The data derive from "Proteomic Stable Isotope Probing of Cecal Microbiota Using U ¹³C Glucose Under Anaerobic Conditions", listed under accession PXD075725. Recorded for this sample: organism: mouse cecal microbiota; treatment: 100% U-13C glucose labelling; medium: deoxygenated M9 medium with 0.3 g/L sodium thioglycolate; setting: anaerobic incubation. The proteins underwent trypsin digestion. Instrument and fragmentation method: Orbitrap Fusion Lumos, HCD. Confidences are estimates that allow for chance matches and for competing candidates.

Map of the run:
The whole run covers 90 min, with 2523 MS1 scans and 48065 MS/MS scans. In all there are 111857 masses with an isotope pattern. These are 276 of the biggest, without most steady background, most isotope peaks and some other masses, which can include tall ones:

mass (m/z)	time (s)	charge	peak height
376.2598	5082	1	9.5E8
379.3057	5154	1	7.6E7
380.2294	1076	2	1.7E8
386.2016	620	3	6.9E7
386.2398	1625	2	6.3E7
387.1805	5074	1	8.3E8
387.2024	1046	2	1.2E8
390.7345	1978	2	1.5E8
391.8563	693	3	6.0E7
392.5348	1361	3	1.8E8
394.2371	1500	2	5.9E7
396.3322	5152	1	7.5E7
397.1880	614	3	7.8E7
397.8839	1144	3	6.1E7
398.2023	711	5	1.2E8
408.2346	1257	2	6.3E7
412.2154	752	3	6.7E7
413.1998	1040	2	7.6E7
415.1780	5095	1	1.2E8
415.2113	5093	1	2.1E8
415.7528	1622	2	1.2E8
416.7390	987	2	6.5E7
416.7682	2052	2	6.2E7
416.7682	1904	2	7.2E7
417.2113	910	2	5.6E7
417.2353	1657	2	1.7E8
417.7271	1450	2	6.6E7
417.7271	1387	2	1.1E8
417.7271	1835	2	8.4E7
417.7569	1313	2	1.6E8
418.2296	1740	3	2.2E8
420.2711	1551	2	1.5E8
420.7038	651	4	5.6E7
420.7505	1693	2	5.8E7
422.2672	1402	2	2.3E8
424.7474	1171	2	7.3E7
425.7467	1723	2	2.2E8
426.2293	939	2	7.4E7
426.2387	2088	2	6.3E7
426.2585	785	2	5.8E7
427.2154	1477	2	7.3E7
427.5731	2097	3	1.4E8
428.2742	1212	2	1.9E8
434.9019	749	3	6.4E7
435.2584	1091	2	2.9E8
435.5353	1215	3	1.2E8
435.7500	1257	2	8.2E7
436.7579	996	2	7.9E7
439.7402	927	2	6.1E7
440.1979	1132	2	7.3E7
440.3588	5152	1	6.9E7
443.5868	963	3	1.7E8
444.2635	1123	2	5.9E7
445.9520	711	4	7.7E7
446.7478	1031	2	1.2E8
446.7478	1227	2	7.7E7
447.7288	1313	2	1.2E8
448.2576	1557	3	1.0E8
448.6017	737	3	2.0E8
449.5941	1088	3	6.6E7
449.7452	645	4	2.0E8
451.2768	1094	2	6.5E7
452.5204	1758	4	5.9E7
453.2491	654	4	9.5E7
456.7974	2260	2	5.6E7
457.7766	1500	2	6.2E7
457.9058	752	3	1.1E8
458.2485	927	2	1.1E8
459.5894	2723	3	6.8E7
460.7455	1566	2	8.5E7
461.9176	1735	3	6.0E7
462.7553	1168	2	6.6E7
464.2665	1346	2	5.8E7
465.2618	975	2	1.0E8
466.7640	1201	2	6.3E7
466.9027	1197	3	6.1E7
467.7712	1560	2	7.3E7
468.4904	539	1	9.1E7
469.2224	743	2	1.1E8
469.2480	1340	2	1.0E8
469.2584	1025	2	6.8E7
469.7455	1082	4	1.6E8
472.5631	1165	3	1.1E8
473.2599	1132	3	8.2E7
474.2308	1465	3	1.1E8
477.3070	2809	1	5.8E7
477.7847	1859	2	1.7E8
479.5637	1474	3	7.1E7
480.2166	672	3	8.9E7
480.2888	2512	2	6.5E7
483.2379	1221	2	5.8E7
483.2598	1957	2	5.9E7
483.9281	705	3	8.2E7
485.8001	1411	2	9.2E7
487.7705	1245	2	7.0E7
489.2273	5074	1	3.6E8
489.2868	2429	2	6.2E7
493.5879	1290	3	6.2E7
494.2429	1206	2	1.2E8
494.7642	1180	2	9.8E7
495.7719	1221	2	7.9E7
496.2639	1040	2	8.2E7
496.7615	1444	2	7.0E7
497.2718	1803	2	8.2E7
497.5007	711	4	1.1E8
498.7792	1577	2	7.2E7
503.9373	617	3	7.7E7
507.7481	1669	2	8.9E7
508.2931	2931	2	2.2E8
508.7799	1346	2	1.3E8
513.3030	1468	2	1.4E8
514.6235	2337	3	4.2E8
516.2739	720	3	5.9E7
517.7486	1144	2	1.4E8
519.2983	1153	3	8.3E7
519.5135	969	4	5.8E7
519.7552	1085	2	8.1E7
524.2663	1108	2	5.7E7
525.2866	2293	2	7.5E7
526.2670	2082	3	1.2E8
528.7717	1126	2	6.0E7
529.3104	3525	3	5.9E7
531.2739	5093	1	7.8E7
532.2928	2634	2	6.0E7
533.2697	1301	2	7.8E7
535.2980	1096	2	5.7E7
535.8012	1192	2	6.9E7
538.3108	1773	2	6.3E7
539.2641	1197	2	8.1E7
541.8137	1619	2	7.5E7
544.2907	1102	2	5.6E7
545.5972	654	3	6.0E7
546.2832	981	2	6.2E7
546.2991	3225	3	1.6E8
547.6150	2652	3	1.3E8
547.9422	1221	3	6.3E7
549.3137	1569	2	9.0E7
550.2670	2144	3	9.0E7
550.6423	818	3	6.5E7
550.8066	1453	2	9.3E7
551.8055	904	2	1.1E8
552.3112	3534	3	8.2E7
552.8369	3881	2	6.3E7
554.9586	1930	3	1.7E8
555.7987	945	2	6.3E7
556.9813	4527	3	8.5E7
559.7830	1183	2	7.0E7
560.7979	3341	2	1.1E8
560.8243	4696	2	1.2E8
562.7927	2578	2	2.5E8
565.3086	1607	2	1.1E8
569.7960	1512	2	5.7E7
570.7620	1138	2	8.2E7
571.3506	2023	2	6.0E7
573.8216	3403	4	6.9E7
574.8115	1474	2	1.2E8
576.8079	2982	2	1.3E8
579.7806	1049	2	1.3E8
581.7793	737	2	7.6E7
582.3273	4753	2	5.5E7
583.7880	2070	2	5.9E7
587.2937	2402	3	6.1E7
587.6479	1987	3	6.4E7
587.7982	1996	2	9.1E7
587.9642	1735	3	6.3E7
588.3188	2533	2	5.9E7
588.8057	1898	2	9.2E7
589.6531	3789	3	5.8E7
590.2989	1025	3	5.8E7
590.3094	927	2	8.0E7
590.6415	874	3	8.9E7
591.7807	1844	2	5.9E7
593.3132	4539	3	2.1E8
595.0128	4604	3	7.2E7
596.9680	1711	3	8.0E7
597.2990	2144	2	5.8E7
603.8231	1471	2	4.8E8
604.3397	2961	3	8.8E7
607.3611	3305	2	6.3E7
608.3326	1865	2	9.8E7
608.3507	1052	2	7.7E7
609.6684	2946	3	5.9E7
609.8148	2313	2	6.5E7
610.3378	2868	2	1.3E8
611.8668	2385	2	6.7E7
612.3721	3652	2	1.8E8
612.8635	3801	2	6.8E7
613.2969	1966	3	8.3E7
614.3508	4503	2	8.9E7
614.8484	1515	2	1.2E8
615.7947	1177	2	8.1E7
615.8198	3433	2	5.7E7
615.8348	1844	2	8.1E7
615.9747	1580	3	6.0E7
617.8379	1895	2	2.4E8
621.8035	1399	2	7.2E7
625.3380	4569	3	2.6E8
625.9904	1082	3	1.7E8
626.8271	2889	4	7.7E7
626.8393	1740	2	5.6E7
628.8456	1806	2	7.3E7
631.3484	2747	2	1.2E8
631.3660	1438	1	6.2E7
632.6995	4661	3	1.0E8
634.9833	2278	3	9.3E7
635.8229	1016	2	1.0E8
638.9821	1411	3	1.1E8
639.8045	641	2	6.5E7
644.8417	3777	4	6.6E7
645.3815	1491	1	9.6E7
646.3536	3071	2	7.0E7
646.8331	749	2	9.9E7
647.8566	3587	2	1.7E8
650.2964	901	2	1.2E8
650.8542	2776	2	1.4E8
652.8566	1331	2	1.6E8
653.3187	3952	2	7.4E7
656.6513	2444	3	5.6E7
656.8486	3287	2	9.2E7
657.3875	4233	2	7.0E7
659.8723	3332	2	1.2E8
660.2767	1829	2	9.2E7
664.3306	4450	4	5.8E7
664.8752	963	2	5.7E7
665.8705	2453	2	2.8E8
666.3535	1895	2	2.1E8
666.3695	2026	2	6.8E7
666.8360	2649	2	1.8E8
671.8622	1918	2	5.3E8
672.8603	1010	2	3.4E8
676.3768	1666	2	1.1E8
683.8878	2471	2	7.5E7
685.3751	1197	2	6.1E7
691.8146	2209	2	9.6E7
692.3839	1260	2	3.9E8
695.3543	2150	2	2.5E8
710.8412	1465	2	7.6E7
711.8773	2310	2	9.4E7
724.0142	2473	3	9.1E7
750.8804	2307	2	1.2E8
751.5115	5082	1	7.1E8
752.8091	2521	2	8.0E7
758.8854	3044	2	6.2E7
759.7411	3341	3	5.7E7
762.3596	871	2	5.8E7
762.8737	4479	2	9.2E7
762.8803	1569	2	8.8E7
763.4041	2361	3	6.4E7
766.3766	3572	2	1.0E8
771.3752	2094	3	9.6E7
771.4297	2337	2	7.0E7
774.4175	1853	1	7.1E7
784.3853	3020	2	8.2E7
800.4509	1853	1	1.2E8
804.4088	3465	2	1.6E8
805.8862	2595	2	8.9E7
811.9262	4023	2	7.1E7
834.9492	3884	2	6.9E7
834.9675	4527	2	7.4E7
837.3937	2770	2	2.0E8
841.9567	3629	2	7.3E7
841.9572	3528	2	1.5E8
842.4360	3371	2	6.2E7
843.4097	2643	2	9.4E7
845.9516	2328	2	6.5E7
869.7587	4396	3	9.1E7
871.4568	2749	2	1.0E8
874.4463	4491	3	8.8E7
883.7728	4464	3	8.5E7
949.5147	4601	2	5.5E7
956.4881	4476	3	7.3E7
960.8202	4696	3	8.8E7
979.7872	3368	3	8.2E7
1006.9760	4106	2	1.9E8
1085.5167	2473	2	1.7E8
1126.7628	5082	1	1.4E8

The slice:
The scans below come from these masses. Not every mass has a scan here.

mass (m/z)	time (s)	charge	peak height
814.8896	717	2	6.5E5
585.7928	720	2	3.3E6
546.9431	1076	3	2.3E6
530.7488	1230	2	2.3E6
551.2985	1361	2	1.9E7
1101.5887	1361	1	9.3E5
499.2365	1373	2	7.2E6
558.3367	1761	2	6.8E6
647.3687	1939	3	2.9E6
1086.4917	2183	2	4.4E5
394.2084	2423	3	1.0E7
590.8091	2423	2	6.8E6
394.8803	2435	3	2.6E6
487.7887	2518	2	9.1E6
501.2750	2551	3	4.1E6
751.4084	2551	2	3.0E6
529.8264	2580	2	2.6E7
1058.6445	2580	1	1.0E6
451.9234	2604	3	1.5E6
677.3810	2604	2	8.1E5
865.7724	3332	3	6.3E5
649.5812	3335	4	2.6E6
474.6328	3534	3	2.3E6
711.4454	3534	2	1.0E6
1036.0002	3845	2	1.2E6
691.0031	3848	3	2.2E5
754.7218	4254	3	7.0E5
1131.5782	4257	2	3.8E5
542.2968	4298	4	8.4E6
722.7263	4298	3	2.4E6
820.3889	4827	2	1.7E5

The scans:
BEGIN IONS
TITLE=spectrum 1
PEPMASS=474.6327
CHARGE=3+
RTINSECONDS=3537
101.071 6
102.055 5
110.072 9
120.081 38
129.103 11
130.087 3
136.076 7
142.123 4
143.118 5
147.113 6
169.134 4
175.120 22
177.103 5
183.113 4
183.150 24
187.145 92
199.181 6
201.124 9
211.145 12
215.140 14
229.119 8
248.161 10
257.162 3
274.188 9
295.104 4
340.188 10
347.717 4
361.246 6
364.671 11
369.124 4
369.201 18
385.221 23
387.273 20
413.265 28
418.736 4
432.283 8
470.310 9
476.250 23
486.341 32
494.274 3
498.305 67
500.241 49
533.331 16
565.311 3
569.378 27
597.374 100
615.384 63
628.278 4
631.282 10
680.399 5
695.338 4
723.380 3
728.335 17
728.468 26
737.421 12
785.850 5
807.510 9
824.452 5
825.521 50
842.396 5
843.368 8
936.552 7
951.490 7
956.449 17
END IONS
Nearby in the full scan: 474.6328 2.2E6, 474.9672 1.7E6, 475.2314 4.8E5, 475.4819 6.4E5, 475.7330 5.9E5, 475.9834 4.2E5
What each peak is: y1 +K (147.113) | y5 (615.384) | y6 +L (728.468) | y7 +P (825.521) | y7^2 (413.265) | b3 +AGK (257.162) | b6 +LLN (597.374) | b7^2 +P (347.717) | b8 +L (807.510) | y1-H2O (129.103) | y1-NH3 (130.087) | y4-H2O (498.305) | a2 (101.071) | a6 (569.378)
Peptide: AGKLLNPLVQQLK, very likely
Apparently also in the isolation window: TLIDSLHEFNPMMGHR, 4+, precursor 475.23. Ions: y1 (175.120) | b2 (215.140) | y3 (369.201) | y4 (500.241) | y5 (631.282) | y6 (728.335)

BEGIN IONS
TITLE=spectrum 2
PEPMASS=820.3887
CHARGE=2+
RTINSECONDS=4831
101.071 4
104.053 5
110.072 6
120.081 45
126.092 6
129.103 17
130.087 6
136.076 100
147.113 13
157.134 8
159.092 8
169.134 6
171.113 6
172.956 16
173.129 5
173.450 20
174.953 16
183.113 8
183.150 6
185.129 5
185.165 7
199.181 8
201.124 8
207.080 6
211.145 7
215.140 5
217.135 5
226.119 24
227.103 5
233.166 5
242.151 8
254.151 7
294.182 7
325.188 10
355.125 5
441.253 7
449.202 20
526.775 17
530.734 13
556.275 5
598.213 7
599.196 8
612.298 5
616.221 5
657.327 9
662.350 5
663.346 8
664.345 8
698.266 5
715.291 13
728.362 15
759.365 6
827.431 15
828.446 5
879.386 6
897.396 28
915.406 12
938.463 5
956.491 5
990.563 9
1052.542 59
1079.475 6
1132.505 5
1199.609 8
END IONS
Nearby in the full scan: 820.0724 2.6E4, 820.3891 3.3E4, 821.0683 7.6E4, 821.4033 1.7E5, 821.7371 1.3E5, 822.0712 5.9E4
What each peak is: no assignments
Peptide: unassigned
Some peaks fit a peptide that may have been co-isolated: QQDEDVLSYALFPQVATDFFK, 3+, precursor 821.07. Ions: y1 (147.113) | y2 (294.182) | y3 (441.253) | y4 (556.275) | b5 (616.221) | y5 (657.327) | b6 (715.291) | y6 (728.362) | y7 (827.431) | b8 (915.406) | y9 (1052.542) | y10 (1199.609)

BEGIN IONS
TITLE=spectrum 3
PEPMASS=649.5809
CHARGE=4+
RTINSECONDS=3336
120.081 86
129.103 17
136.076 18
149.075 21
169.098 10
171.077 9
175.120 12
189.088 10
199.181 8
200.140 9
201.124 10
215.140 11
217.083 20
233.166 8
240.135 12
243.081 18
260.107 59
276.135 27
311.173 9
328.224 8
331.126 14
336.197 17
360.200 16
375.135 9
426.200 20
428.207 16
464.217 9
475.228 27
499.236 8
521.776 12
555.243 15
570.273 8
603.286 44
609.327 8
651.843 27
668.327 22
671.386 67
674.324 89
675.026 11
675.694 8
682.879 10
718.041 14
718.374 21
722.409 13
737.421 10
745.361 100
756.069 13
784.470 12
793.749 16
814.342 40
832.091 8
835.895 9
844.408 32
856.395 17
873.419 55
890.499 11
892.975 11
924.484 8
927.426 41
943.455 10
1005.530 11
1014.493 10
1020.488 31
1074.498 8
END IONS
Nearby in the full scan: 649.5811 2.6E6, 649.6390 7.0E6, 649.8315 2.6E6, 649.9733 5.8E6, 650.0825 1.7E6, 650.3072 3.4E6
What each peak is: y1 +R (175.120) | y7 (671.386) | y7^2 (336.197) | y8 +I (784.470) | y13^2 (682.879) | y19^3 (675.026) | y20^3 +E (718.041) | y22^3 +NL (793.749) | y23^3 +D (832.091) | b2 +TD (217.083) | b3 +N (331.126) | b4-H2O (426.200) | b5-H2O (555.243) | a2 (189.088) | y20^3 M+1 (718.374)
Peptide: TDNLEGMKENVIC[Carbamidomethyl]GHLIPAGTGLR, very likely
Apparently also in the isolation window: MQPAAADELFQAAQDNAR, 3+, precursor 649.64. Ions: b2 (260.107) | y3 (360.200) | y4 (475.228) | b5 (499.236) | b6 (570.273) | y5 (603.286) | y6 (674.324) | y7 (745.361) | b8 (814.342) | y8 (873.419) | b9 (927.426) | y9 (1020.488) | b10 (1074.498)

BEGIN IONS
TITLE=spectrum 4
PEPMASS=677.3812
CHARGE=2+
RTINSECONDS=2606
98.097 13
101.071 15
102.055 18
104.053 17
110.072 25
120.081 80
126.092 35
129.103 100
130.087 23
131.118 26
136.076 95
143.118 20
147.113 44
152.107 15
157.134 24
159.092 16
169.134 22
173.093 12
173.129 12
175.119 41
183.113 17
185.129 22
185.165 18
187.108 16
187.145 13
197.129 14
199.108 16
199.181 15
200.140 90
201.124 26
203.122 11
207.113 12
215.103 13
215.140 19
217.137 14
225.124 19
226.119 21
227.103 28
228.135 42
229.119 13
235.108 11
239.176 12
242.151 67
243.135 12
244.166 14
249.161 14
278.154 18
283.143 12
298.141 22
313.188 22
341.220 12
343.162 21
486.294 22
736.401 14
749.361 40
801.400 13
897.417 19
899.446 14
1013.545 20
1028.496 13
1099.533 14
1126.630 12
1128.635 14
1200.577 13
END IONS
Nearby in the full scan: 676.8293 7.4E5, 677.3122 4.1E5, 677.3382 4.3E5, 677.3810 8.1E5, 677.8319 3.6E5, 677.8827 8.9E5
What each peak is: y1 +K (147.113) | y2 +M (278.154) | y9 (1013.545) | y10 +L (1126.630) | b2 +NI (228.135) | b3 +L (341.220) | y1-H2O (129.103) | y1-NH3 (130.087) | a2 (200.140) | E immonium (102.055) | M immonium (104.053) | H immonium (110.072)
Peptide: NILSHEGVLLMK, very likely
Apparently also in the isolation window: LQAAFPEATAENC[Carbamidomethyl]SHLLR, 3+, precursor 676.67. Ions: y1 (175.119) | b2 (242.151) | b3 (313.188) | y8 (1028.496) | y9 (1099.533) | y10 (1200.577)

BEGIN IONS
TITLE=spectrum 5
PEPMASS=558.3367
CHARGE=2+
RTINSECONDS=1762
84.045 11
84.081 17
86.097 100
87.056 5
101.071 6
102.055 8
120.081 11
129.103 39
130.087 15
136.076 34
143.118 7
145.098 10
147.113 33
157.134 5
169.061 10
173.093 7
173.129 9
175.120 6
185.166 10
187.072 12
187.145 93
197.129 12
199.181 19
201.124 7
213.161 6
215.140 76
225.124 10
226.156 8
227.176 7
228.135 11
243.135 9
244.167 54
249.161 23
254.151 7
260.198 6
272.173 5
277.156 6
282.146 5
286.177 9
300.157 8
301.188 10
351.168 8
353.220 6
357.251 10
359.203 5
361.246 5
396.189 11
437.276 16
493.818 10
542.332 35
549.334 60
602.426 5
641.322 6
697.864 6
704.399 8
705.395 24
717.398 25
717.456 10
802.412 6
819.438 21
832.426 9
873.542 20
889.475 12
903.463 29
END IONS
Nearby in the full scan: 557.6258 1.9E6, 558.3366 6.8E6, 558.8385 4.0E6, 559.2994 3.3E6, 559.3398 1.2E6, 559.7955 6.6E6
What each peak is: y1 +K (147.113) | y2 +L (260.198) | y3 +T (361.246) | y5 +KI (602.426) | y6 +D (717.456) | y8 +GV (873.542) | y8^2 (437.276) | y9^2 +L (493.818) | b2 +EL (243.135) | b3 +G (300.157) | y1-H2O (129.103) | y1-NH3 (130.087) | b2-H2O (225.124) | b3-H2O (282.146) | a1 (102.055) | a2 (215.140) | precursor-H2O^2 (549.334) | E-H2O immonium (84.045) | K-NH3 immonium (84.081) | L/I immonium (86.097)
Peptide: ELGVDKITLK, near certain

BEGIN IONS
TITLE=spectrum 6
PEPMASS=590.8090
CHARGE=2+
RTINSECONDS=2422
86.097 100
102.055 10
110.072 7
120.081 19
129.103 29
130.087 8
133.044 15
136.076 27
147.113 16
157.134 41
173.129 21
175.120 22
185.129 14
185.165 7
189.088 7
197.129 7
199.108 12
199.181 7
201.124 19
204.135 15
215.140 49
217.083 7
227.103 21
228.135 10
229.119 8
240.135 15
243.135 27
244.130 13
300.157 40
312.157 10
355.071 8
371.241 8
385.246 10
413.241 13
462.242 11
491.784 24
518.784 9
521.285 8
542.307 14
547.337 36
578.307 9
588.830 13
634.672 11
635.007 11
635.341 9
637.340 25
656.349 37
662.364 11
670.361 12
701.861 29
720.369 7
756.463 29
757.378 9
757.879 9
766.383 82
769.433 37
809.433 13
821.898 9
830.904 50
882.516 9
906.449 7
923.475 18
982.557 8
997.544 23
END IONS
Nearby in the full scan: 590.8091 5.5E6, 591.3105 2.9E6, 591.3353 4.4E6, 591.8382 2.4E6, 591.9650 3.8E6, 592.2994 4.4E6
What each peak is: y1 +R (175.120) | y4 +PFK (547.337) | y5 +D (662.364) | y6 +F (809.433) | y7 +N (923.475) | y7^2 (462.242) | y8^2 +I (518.784) | y7-NH3 (906.449) | b3-H2O (240.135) | L/I immonium (86.097) | F immonium (120.081)
Peptide: GSINFDPFKR, near certain

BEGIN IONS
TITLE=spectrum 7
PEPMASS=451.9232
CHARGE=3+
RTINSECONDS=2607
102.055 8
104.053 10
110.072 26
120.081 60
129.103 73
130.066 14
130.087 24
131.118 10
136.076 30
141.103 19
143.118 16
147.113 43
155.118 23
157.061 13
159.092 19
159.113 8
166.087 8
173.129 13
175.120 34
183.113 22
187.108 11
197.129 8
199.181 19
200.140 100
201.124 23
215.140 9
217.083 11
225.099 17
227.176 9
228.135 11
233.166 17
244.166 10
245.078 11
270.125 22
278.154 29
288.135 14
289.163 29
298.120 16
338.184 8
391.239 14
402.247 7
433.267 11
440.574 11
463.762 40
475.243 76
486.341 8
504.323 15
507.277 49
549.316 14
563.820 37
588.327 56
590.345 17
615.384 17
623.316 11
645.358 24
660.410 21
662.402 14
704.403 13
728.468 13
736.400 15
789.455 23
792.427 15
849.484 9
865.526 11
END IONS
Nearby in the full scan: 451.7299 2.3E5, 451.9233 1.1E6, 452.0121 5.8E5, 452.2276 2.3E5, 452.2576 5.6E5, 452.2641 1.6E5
The same neutral mass as scan 4, in a different charge state and at about the same time. The peaks in common include scan 4's b2, y1 and y2.
What each peak is: y1 +K (147.113) | y2 +M (278.154) | y3 +L (391.239) | y4 +L (504.323) | y6 +GV (660.410) | y7 +E (789.455) | y8^2 +H (463.762) | y9^2 +S (507.277) | y10^2 +L (563.820) | b2 +NI (228.135) | y1-H2O (129.103) | y1-NH3 (130.087) | a2 (200.140) | int(LSH) (338.184) | E immonium (102.055) | M immonium (104.053) | H immonium (110.072)
Peptide: NILSHEGVLLMK, near certain

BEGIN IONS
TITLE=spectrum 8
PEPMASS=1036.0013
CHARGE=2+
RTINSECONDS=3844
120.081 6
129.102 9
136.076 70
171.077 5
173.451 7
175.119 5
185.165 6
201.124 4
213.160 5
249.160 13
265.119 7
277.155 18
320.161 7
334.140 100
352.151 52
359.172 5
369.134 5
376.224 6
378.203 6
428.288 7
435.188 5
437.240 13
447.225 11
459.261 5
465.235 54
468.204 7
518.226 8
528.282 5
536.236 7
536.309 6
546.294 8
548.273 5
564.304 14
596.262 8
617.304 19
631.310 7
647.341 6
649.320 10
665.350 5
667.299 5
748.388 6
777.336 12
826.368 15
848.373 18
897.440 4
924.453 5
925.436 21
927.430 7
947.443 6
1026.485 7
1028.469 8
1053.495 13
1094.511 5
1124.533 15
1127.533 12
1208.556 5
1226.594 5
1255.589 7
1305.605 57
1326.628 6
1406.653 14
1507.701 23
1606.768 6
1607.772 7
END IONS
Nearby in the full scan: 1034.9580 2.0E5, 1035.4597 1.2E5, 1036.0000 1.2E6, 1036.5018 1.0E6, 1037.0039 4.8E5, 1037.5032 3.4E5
What each peak is: y5 (617.304) | y6 +C[Carbamidomethyl] (777.336) | y7 +A (848.373) | y8 +V (947.443) | y9 +F (1094.511) | y10 +N (1208.556) | y11 +P (1305.605) | y12 +T (1406.653) | y13 +T (1507.701) | y14 +V (1606.768) | b3 +STY (352.151) | b4 +L (465.235) | b5 +V (564.304) | b6 +T (665.350) | y10-NH3^2 (596.262) | b2-H2O (171.077) | b3-H2O (334.140) | b4-H2O (447.225) | b5-H2O (546.294) | b6-H2O (647.341) | b7-H2O (748.388) | a4 (437.240) | a5 (536.309) | int(LV-CO) (185.165) | int(VT) (201.124) | int(LV) (213.160) | int(YL-CO) (249.160) | int(TY) (265.119) | int(YL) (277.155) | int(PNF) (359.172) | int(AC[Carbamidomethyl]H) (369.134) | int(YLV) (376.224) | int(TYL) (378.203) | int(VAC[Carbamidomethyl]H) (468.204) | F immonium (120.081) | Y immonium (136.076) | y14 M+1 (1607.772)
Peptide: STYLVTTPNFVAC[Carbamidomethyl]HVQAY, near certain

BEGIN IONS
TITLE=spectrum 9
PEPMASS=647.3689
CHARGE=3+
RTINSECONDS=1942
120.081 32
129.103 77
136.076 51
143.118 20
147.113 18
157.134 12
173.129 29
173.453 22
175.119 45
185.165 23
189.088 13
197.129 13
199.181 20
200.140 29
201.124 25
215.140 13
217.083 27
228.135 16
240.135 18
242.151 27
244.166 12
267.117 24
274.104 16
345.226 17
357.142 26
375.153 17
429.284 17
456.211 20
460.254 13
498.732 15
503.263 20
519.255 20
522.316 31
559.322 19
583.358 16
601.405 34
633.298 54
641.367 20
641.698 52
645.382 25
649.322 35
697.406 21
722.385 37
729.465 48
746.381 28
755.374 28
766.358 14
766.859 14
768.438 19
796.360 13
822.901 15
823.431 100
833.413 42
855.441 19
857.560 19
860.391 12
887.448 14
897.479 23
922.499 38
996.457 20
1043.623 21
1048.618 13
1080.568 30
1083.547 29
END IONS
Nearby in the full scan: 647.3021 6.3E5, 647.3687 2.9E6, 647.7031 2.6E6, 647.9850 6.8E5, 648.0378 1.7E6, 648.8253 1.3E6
What each peak is: y1 +R (175.119) | y5 (601.405) | y6 +Q (729.465) | y7 +K (857.560) | y7^2 (429.284) | y9 +GE (1043.623) | y9^2 (522.316) | b5 (583.358) | b6 +N (697.406) | b7 +A (768.438) | b8 +E (897.479) | b10 +GE (1083.547) | precursor-H2O^3 (641.367) | precursor-NH3^3 (641.698)
Peptide: RAEILNAEGEKQSLILR, near certain

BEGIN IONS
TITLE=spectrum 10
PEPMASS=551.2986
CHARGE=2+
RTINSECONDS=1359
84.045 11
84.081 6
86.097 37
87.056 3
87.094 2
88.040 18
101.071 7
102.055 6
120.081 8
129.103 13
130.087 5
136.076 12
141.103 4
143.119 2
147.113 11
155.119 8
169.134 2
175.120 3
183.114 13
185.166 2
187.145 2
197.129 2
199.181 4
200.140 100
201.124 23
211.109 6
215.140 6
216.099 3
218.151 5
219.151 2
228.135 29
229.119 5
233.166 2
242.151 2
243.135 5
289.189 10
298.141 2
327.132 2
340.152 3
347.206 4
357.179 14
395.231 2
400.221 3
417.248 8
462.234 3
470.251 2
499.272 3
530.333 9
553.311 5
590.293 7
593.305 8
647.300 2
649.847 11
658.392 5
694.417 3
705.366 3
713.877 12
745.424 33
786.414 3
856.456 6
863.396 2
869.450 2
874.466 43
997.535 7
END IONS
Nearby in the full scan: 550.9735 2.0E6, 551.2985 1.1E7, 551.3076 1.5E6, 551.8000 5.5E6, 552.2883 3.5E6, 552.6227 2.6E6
What each peak is: y1 +K (147.113) | y2 +A (218.151) | y3 +A (289.189) | y4 +Q (417.248) | y5 +L (530.333) | y6 +Q (658.392) | y7 +S (745.424) | y8 +E (874.466) | b2 +NL (228.135) | b3 +E (357.179) | y1-H2O (129.103) | y1-NH3 (130.087) | y2-NH3 (201.124) | y4-NH3 (400.221) | y8-H2O (856.456) | b2-NH3 (211.109) | b3-NH3 (340.152) | a1 (87.056) | a2 (200.140) | int(LE-CO) (215.140) | int(SQ) (216.099) | int(QL) (242.151) | int(LE) (243.135) | E-H2O immonium (84.045) | K-NH3 immonium (84.081) | L/I immonium (86.097) | Q immonium (101.071) | E immonium (102.055)
Peptide: NLESQLQAAK, near certain

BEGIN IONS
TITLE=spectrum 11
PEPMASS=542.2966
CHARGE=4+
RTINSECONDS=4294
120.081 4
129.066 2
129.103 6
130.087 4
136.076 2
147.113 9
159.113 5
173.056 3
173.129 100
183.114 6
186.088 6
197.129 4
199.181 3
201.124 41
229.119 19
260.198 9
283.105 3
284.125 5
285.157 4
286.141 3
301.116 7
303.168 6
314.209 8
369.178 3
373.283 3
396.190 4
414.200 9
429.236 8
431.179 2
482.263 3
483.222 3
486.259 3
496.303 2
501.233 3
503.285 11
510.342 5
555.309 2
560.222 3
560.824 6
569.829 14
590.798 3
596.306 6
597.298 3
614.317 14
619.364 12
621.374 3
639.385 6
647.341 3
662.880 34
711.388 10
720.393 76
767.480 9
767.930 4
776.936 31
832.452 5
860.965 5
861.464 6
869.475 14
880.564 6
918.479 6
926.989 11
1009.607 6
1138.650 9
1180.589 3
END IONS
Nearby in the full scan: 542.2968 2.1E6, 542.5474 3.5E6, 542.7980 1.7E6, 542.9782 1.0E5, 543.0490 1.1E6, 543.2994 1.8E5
What each peak is: y1 +K (147.113) | y2 +I (260.198) | y3 +L (373.283) | y4 +H (510.342) | y5 +E (639.385) | y6 +K (767.480) | y7 +I (880.564) | y8 +E (1009.607) | y9 +E (1138.650) | y9^2 (569.829) | y10^2 +V (619.364) | y11^2 +S (662.880) | y12^2 +D (720.393) | y13^2 +I (776.936) | y15^2 +GQ (869.475) | y16^2 +D (926.989) | b2 +SL (201.124) | b3 +L (314.209) | b4 +D (429.236) | b5 +G (486.259) | b6 +Q (614.317) | y1-H2O (129.103) | y1-NH3 (130.087) | y5-H2O (621.374) | y8-H2O^2 (496.303) | y9-H2O^2 (560.824) | y12-H2O^2 (711.388) | y13-H2O^2 (767.930) | y14-NH3^2 (832.452) | y15-NH3^2 (860.965) | y16-NH3^2 (918.479) | b2-H2O (183.114) | b6-H2O (596.306) | a2 (173.129) | int(DG) (173.056) | int(GQ) (186.088) | int(LD) (229.119) | int(LDG) (286.141) | int(DGQ) (301.116) | int(LDGQ) (414.200) | int(DSVE) (431.179) | y15-NH3^2 M+1 (861.464)
Peptide: SLLDGQIDSVEEIKEHLIK, near certain

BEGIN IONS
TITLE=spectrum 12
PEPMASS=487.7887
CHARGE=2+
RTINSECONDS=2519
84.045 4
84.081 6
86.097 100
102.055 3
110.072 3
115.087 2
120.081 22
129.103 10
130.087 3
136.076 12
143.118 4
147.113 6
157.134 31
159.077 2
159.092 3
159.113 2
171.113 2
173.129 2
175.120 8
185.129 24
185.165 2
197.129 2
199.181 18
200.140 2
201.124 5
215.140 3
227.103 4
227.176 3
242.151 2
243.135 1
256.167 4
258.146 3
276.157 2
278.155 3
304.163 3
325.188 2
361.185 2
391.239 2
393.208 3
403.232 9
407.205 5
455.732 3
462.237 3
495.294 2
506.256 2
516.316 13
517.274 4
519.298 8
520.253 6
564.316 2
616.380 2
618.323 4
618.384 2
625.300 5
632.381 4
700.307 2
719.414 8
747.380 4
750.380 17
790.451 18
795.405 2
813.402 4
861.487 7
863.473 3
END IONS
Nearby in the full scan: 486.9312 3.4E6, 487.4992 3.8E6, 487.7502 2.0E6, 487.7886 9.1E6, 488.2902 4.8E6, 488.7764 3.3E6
What each peak is: y1 +K (147.113) | y2 +M (278.155) | y3 +L (391.239) | y5 +GA (519.298) | y6 +I (632.381) | y7 +S (719.414) | y8 +A (790.451) | y9 +A (861.487) | b2 +LA (185.129) | b3 +A (256.167) | y1-H2O (129.103) | y1-NH3 (130.087) | b4-H2O (325.188) | b6-H2O (495.294) | a2 (157.134) | int(AS) (159.077) | int(SI-CO) (173.129) | int(SI) (201.124) | int(IGA) (242.151) | int(SIG) (258.146) | K-NH3 immonium (84.081) | L/I immonium (86.097)
Peptide: LAASIGALMK, near certain
Apparently also in the isolation window: VAHREGYPEIGLYWEK, 4+, precursor 487.50. Ions: b2 (171.113) | y2 (276.157) | y3 (462.237) | y4 (625.300) | y6 (795.405) | b7 (813.402)

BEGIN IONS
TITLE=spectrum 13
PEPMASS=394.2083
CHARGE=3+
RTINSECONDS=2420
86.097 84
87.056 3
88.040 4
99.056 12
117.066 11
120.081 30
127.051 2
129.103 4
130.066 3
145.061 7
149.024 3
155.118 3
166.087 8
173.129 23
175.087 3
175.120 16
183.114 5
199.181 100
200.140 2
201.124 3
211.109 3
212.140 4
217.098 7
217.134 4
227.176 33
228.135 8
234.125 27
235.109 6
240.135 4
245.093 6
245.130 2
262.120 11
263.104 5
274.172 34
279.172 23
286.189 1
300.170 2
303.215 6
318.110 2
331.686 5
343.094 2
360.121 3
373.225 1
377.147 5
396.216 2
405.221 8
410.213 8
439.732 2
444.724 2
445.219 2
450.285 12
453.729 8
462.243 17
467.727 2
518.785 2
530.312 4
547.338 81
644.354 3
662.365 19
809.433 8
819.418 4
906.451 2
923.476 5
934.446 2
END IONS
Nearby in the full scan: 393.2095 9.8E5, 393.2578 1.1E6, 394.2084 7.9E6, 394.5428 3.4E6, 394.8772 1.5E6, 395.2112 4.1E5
Same neutral mass as scan 6, in a different charge state and at about the same time. The peaks in common include scan 6's y1, y4, y5, y6, y7, y7^2 and y8^2.
What each peak is: y1 +R (175.120) | y2 +K (303.215) | y3 +F (450.285) | y4 +P (547.338) | y4^2 (274.172) | y5 +D (662.365) | y5^2 (331.686) | y6 +F (809.433) | y6^2 (405.221) | y7 +N (923.476) | y7^2 (462.243) | y8^2 +I (518.785) | b2 +GS (145.061) | y2-NH3 (286.189) | y3-NH3^2 (217.134) | y4-NH3 (530.312) | y5-H2O (644.354) | y6-H2O^2 (396.216) | y7-NH3 (906.451) | y7-NH3^2 (453.729) | b2-H2O (127.051) | b3-H2O (240.135) | a2 (117.066) | int(SI-CO) (173.129) | int(SI-H2O) (183.114) | int(IN-CO) (200.140) | int(SI) (201.124) | int(IN) (228.135) | int(NF-CO) (234.125) | int(FD-CO) (235.109) | int(PF) (245.130) | int(NF) (262.120) | int(FD) (263.104) | int(PFK) (373.225) | int(NFD) (377.147) | L/I immonium (86.097) | N immonium (87.056) | D immonium (88.040) | F immonium (120.081)
Peptide: GSINFDPFKR, near certain

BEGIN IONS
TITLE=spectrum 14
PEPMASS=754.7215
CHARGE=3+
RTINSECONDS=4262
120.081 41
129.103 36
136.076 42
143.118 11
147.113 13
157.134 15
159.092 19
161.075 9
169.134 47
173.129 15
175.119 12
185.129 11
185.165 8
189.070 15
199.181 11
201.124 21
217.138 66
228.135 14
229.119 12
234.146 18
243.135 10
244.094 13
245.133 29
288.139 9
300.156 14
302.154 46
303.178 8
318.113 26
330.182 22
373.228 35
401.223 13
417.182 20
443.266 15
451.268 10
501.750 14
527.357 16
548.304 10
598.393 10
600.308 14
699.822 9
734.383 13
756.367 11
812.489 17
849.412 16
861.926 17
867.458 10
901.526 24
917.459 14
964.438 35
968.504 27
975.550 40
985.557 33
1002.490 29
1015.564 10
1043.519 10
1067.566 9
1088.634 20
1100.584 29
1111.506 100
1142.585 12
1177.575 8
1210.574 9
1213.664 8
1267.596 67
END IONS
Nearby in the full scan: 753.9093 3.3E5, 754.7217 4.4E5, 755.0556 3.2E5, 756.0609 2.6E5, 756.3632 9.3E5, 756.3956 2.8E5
What each peak is: y1 +R (175.119) | y2 +Q (303.178) | y7 (901.526) | y7^2 (451.268) | y8 +N (1015.564) | b2 +NE (244.094) | F immonium (120.081) | Y immonium (136.076)
Peptide: NENIDVINYTANPQLFIQR, very likely

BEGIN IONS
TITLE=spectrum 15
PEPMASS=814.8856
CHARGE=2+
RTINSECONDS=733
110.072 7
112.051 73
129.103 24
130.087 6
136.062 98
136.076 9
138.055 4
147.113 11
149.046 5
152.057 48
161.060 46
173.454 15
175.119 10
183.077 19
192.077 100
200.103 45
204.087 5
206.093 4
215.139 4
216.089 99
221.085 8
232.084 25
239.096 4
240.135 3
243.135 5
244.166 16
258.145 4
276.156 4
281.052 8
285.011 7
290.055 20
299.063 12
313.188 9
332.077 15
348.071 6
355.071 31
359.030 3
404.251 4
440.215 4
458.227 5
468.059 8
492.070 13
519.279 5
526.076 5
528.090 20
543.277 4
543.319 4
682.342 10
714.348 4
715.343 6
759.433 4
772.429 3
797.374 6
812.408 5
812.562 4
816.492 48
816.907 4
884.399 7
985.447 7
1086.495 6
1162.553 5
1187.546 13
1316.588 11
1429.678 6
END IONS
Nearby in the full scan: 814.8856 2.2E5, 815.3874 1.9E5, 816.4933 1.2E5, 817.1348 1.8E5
What each peak is: y1 +K (147.113) | y2 +E (276.156) | y3 +K (404.251) | y4 +D (519.279) | y5 +Y (682.342) | y6 +D (797.374) | y7 +S (884.399) | y8 +T (985.447) | y9 +T (1086.495) | y10 +T (1187.546) | y11 +E (1316.588) | y12 +I (1429.678) | y12^2 (715.343) | b2 +AQ (200.103) | b3 +I (313.188) | b5 +ET (543.277) | y1-H2O (129.103) | y1-NH3 (130.087) | y2-H2O (258.145) | b2-NH3 (183.077) | Y immonium (136.076)
Peptide: AQIETTTSDYDKEK, near certain

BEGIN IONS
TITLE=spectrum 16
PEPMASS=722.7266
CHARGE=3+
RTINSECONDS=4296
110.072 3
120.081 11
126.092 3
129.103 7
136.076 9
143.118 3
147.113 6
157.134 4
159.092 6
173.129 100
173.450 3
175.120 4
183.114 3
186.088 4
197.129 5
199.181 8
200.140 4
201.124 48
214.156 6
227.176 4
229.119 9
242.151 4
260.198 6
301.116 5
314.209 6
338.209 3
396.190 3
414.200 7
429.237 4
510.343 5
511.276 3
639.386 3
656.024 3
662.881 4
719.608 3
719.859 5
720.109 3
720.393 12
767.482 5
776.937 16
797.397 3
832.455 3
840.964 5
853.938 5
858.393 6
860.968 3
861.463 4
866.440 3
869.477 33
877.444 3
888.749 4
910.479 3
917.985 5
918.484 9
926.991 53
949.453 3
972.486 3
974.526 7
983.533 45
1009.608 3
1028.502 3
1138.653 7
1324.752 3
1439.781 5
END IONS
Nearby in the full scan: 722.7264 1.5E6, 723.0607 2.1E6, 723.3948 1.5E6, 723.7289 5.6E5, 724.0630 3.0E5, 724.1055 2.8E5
The same neutral mass as scan 11, at another charge and at about the same time. Recurring here: that scan's y6, y8, y9, y11^2, y12^2, y13^2, y15^2 and y16^2.
What each peak is: y1 +K (147.113) | y2 +I (260.198) | y4 +HL (510.343) | y5 +E (639.386) | y6 +K (767.482) | y8 +EI (1009.608) | y9 +E (1138.653) | y11 +SV (1324.752) | y11^2 (662.881) | y12 +D (1439.781) | y12^2 (720.393) | y13^2 +I (776.937) | y14^2 +Q (840.964) | y15^2 +G (869.477) | y16^2 +D (926.991) | y17^2 +L (983.533) | y17^3 (656.024) | b2 +SL (201.124) | b3 +L (314.209) | b4 +D (429.237) | y1-H2O (129.103) | y14-NH3^2 (832.455) | y15-NH3^2 (860.968) | y16-H2O^2 (917.985) | y16-NH3^2 (918.484) | y17-H2O^2 (974.526) | b2-H2O (183.114) | a2 (173.129) | int(GQ) (186.088) | int(LL-CO) (199.181) | int(QI-CO) (214.156) | int(LL) (227.176) | int(LD) (229.119) | int(QI) (242.151) | int(DGQ) (301.116) | int(LDGQ) (414.200) | H immonium (110.072) | y15-NH3^2 M+1 (861.463)
Peptide: SLLDGQIDSVEEIKEHLIK, near certain

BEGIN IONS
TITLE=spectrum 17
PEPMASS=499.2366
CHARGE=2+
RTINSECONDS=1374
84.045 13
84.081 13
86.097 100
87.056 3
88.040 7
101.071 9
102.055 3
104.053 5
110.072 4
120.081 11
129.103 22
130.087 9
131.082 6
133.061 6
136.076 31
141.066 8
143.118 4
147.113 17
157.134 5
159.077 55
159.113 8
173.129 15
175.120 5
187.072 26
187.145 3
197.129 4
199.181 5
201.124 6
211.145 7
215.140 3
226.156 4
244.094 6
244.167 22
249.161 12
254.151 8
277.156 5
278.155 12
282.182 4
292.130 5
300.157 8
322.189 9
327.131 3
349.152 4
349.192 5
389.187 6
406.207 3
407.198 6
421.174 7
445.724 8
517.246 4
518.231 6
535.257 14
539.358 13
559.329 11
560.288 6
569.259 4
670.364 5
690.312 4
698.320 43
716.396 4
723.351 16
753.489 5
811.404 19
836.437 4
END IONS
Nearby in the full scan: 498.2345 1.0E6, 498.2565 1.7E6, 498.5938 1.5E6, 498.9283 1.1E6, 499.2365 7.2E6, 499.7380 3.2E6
What each peak is: y1 +K (147.113) | y2 +M (278.155) | y3 +E (407.198) | y4 +Q (535.257) | y5 +Y (698.320) | y6 +L (811.404) | y6^2 (406.207) | b2 +DA (187.072) | b3 +L (300.157) | y1-H2O (129.103) | y1-NH3 (130.087) | y3-H2O (389.187) | y4-H2O (517.246) | y4-NH3 (518.231) | a1 (88.040) | a2 (159.077) | int(LY-CO) (249.161) | int(LY) (277.156) | int(YQ) (292.130) | int(YQE) (421.174) | E-H2O immonium (84.045) | K-NH3 immonium (84.081) | L/I immonium (86.097) | Q immonium (101.071) | E immonium (102.055) | M immonium (104.053) | Y immonium (136.076)
Peptide: DALYQEMK, very likely

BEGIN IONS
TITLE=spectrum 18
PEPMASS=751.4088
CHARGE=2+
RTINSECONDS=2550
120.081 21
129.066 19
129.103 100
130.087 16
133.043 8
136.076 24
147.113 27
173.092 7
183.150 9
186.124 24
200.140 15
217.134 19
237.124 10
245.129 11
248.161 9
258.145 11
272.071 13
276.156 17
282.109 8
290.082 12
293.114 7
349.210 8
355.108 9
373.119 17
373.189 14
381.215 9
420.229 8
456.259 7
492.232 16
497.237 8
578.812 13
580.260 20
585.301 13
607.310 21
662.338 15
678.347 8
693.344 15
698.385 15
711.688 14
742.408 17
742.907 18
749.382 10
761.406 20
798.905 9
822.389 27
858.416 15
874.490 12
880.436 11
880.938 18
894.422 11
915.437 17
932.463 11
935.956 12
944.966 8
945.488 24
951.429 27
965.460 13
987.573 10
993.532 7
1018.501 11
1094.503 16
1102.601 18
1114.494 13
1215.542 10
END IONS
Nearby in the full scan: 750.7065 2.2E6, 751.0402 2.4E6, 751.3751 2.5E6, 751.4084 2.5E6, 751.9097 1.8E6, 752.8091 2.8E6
What each peak is: y1 +K (147.113) | y2 +E (276.156) | y4 +TD (492.232) | y6 +AV (662.338) | y7 +V (761.406) | y8 +I (874.490) | y9 +L (987.573) | y10 +D (1102.601) | y1-H2O (129.103) | y1-NH3 (130.087) | y2-H2O (258.145) | b5-H2O (497.237) | a2 (173.092) | precursor-H2O^2 (742.408) | precursor-H2O^2 M+1 (742.907)
Peptide: EAAKDLIVAVTDEK, near certain
Apparently also in the isolation window: ARLDEIC[Carbamidomethyl]GKIEASEAPESFK, 3+, precursor 750.71. Ions: y3 (381.215) | b4 (456.259) | b5 (585.301) | y5 (607.310) | y6 (678.347) | b6 (698.385) | b7 (858.416) | y8 (894.422) | b8 (915.437) | y9 (965.460) | y10 (1094.503)

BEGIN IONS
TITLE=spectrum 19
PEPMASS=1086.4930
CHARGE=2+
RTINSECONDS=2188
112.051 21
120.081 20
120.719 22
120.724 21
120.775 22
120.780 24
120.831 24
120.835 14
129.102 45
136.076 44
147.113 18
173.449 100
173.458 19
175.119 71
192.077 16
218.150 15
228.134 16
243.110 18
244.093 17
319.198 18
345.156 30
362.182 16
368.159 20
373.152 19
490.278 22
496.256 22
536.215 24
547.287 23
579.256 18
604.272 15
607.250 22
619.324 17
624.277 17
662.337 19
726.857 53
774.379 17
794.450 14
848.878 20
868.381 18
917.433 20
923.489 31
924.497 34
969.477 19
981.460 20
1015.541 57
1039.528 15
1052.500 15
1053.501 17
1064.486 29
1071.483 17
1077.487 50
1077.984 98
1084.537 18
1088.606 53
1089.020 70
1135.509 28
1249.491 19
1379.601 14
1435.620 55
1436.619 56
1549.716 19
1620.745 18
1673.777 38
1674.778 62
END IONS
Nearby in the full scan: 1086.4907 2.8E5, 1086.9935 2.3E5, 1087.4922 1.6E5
What each peak is: y1 +K (147.113) | y2 +A (218.150) | y3 +T (319.198) | y5 +NN (547.287) | y9 (917.433) | y11 +SM (1135.509) | y14 +GNE (1435.620) | b3 +ANG (243.110) | b6 +FYA (624.277) | y1-H2O (129.102) | b4-NH3 (373.152) | b5-NH3 (536.215) | b6-NH3 (607.250) | precursor-H2O^2 (1077.487) | precursor-NH3^2 (1077.984) | int(GFY) (368.159) | F immonium (120.081) | Y immonium (136.076) | y14 M+1 (1436.619)
Peptide: ANGFYAIGNESMGNQANNTAK, very likely

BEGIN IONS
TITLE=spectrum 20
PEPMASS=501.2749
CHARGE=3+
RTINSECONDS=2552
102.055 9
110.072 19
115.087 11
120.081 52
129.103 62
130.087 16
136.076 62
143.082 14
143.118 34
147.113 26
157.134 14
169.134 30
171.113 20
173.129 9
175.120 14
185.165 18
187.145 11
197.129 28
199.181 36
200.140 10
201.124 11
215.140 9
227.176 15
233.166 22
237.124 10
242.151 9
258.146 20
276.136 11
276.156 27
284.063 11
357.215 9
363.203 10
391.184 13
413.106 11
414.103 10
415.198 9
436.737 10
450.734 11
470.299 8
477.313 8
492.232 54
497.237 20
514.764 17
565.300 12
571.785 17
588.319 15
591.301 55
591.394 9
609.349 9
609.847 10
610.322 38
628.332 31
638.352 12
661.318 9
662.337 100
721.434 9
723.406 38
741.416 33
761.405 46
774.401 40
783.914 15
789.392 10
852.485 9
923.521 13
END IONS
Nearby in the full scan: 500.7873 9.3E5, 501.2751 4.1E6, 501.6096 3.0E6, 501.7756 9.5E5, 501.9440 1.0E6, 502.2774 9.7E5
The same neutral mass as scan 18, in a different charge state and at about the same time. Shared peaks include that scan's y1, y2, y4, y6 and y7.
What each peak is: y1 +K (147.113) | y2 +E (276.156) | y3 +D (391.184) | y4 +T (492.232) | y5 +V (591.301) | y6 +A (662.337) | y7 +V (761.405) | b6 (628.332) | b7 +I (741.416) | y1-H2O (129.103) | y1-NH3 (130.087) | y2-H2O (258.146) | b5-H2O (497.237) | b6-H2O (610.322) | b7-H2O (723.406) | a1 (102.055) | int(KDL) (357.215) | int(KDLI) (470.299)
Peptide: EAAKDLIVAVTDEK, near certain

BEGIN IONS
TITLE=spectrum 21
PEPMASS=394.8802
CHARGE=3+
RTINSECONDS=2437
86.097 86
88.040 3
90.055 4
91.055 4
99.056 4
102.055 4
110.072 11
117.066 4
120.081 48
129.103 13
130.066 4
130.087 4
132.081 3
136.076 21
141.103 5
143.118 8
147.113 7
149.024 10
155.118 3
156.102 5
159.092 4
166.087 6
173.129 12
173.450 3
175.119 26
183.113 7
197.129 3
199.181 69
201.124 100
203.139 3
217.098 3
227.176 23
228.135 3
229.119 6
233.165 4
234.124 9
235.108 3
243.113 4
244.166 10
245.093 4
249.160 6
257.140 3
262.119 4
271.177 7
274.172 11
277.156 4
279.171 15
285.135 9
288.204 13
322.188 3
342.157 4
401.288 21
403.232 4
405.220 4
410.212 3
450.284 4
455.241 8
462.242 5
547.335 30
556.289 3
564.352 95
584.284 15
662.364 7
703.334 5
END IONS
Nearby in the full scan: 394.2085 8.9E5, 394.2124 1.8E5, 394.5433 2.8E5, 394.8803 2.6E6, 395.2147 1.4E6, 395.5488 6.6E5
What each peak is: y1 +R (175.119) | y3 +FK (450.284) | y4 +P (547.335) | y4^2 (274.172) | y5 +D (662.364) | y6^2 +F (405.220) | y7^2 +N (462.242) | a2 (117.066) | L/I immonium (86.097) | D immonium (88.040) | F immonium (120.081)
Peptide: GSINFDPFKR picked at isotope +2, likely

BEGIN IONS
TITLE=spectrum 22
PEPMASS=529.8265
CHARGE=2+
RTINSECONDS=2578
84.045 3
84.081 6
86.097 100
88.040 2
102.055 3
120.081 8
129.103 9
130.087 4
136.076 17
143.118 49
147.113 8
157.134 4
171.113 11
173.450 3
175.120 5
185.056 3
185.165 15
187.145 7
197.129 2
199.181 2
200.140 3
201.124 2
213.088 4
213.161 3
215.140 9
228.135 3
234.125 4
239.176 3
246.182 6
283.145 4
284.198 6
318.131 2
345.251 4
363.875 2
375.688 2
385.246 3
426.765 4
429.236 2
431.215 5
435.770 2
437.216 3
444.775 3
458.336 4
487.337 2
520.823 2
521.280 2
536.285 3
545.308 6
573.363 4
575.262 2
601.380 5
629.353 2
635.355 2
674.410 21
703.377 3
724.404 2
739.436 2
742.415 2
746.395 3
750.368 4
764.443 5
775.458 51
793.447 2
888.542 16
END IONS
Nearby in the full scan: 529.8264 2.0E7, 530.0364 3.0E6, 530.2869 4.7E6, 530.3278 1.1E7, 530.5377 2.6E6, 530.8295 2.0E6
What each peak is: y1 +K (147.113) | y2 +V (246.182) | y3 +V (345.251) | y4 +I (458.336) | y5 +D (573.363) | y6 +T (674.410) | y7 +T (775.458) | y8 +I (888.542) | y8^2 (444.775) | b2 +GL (171.113) | b3 +I (284.198) | b4 +T (385.246) | y1-H2O (129.103) | y1-NH3 (130.087) | y8-H2O^2 (435.770) | a2 (143.118) | precursor-H2O^2 (520.823) | int(IV-CO) (185.165) | int(IT-CO) (187.145) | int(IT-H2O) (197.129) | int(IV) (213.161) | int(IT) (215.140) | int(TTD) (318.131) | int(TDIV) (429.236) | int(ITTD) (431.215) | K-NH3 immonium (84.081) | L/I immonium (86.097) | D immonium (88.040)
Peptide: GLITTDIVVK, near certain

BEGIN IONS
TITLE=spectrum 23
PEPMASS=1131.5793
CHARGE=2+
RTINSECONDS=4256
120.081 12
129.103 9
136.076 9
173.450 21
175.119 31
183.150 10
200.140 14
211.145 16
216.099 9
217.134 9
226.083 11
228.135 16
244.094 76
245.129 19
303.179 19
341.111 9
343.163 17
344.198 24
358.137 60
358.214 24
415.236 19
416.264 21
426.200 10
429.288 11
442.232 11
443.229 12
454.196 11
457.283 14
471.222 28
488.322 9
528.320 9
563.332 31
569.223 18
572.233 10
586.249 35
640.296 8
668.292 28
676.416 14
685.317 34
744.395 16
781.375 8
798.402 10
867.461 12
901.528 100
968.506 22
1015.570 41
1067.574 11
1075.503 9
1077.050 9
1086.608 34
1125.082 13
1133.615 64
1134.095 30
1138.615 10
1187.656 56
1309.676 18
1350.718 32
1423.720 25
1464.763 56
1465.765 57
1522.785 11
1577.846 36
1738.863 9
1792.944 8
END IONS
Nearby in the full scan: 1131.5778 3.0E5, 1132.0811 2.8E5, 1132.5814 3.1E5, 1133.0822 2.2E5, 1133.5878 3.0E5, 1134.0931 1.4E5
The same neutral mass as scan 14, at another charge and at about the same time. Recurring here: scan 14's b2, y1, y2, y7 and y8.
What each peak is: y1 +R (175.119) | y2 +Q (303.179) | y3 +I (416.264) | y4 +F (563.332) | y5 +L (676.416) | y7 +PQ (901.528) | y8 +N (1015.570) | y9 +A (1086.608) | y10 +T (1187.656) | y11 +Y (1350.718) | y12 +N (1464.763) | y13 +I (1577.846) | b2 +NE (244.094) | b3 +N (358.137) | b4 +I (471.222) | b5 +D (586.249) | b6 +V (685.317) | b7 +I (798.402) | b9 +NY (1075.503) | b2-H2O (226.083) | b3-NH3 (341.111) | b4-NH3 (454.196) | b5-NH3 (569.223) | b6-NH3 (668.292) | b7-NH3 (781.375) | a2 (216.099) | a4 (443.229) | int(NI-CO) (200.140) | int(NI) (228.135) | int(NID) (343.163) | int(NIDV) (442.232) | F immonium (120.081) | Y immonium (136.076) | y12 M+1 (1465.765)
Peptide: NENIDVINYTANPQLFIQR, near certain

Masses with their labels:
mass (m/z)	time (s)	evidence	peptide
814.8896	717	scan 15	AQIETTTSDYDKEK
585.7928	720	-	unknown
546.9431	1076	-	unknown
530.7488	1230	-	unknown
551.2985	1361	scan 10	NLESQLQAAK
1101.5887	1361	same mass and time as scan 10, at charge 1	NLESQLQAAK
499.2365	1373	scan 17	DALYQEMK
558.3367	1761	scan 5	ELGVDKITLK
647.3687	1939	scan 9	RAEILNAEGEKQSLILR
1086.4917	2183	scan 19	ANGFYAIGNESMGNQANNTAK
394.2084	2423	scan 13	GSINFDPFKR
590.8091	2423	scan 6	GSINFDPFKR
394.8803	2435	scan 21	GSINFDPFKR picked at isotope +2 (uncertain)
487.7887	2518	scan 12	LAASIGALMK
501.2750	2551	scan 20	EAAKDLIVAVTDEK
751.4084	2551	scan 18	EAAKDLIVAVTDEK
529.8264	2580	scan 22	GLITTDIVVK
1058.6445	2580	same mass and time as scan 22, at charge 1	GLITTDIVVK
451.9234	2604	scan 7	NILSHEGVLLMK
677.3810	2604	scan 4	NILSHEGVLLMK
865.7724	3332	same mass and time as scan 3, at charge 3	TDNLEGMKENVIC[Carbamidomethyl]GHLIPAGTGLR
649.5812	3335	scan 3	TDNLEGMKENVIC[Carbamidomethyl]GHLIPAGTGLR
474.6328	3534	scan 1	AGKLLNPLVQQLK
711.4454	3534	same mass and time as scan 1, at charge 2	AGKLLNPLVQQLK
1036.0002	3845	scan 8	STYLVTTPNFVAC[Carbamidomethyl]HVQAY
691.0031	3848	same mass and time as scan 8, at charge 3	STYLVTTPNFVAC[Carbamidomethyl]HVQAY
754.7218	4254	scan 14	NENIDVINYTANPQLFIQR
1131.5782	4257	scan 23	NENIDVINYTANPQLFIQR
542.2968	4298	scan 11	SLLDGQIDSVEEIKEHLIK
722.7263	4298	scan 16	SLLDGQIDSVEEIKEHLIK
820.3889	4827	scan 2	unknown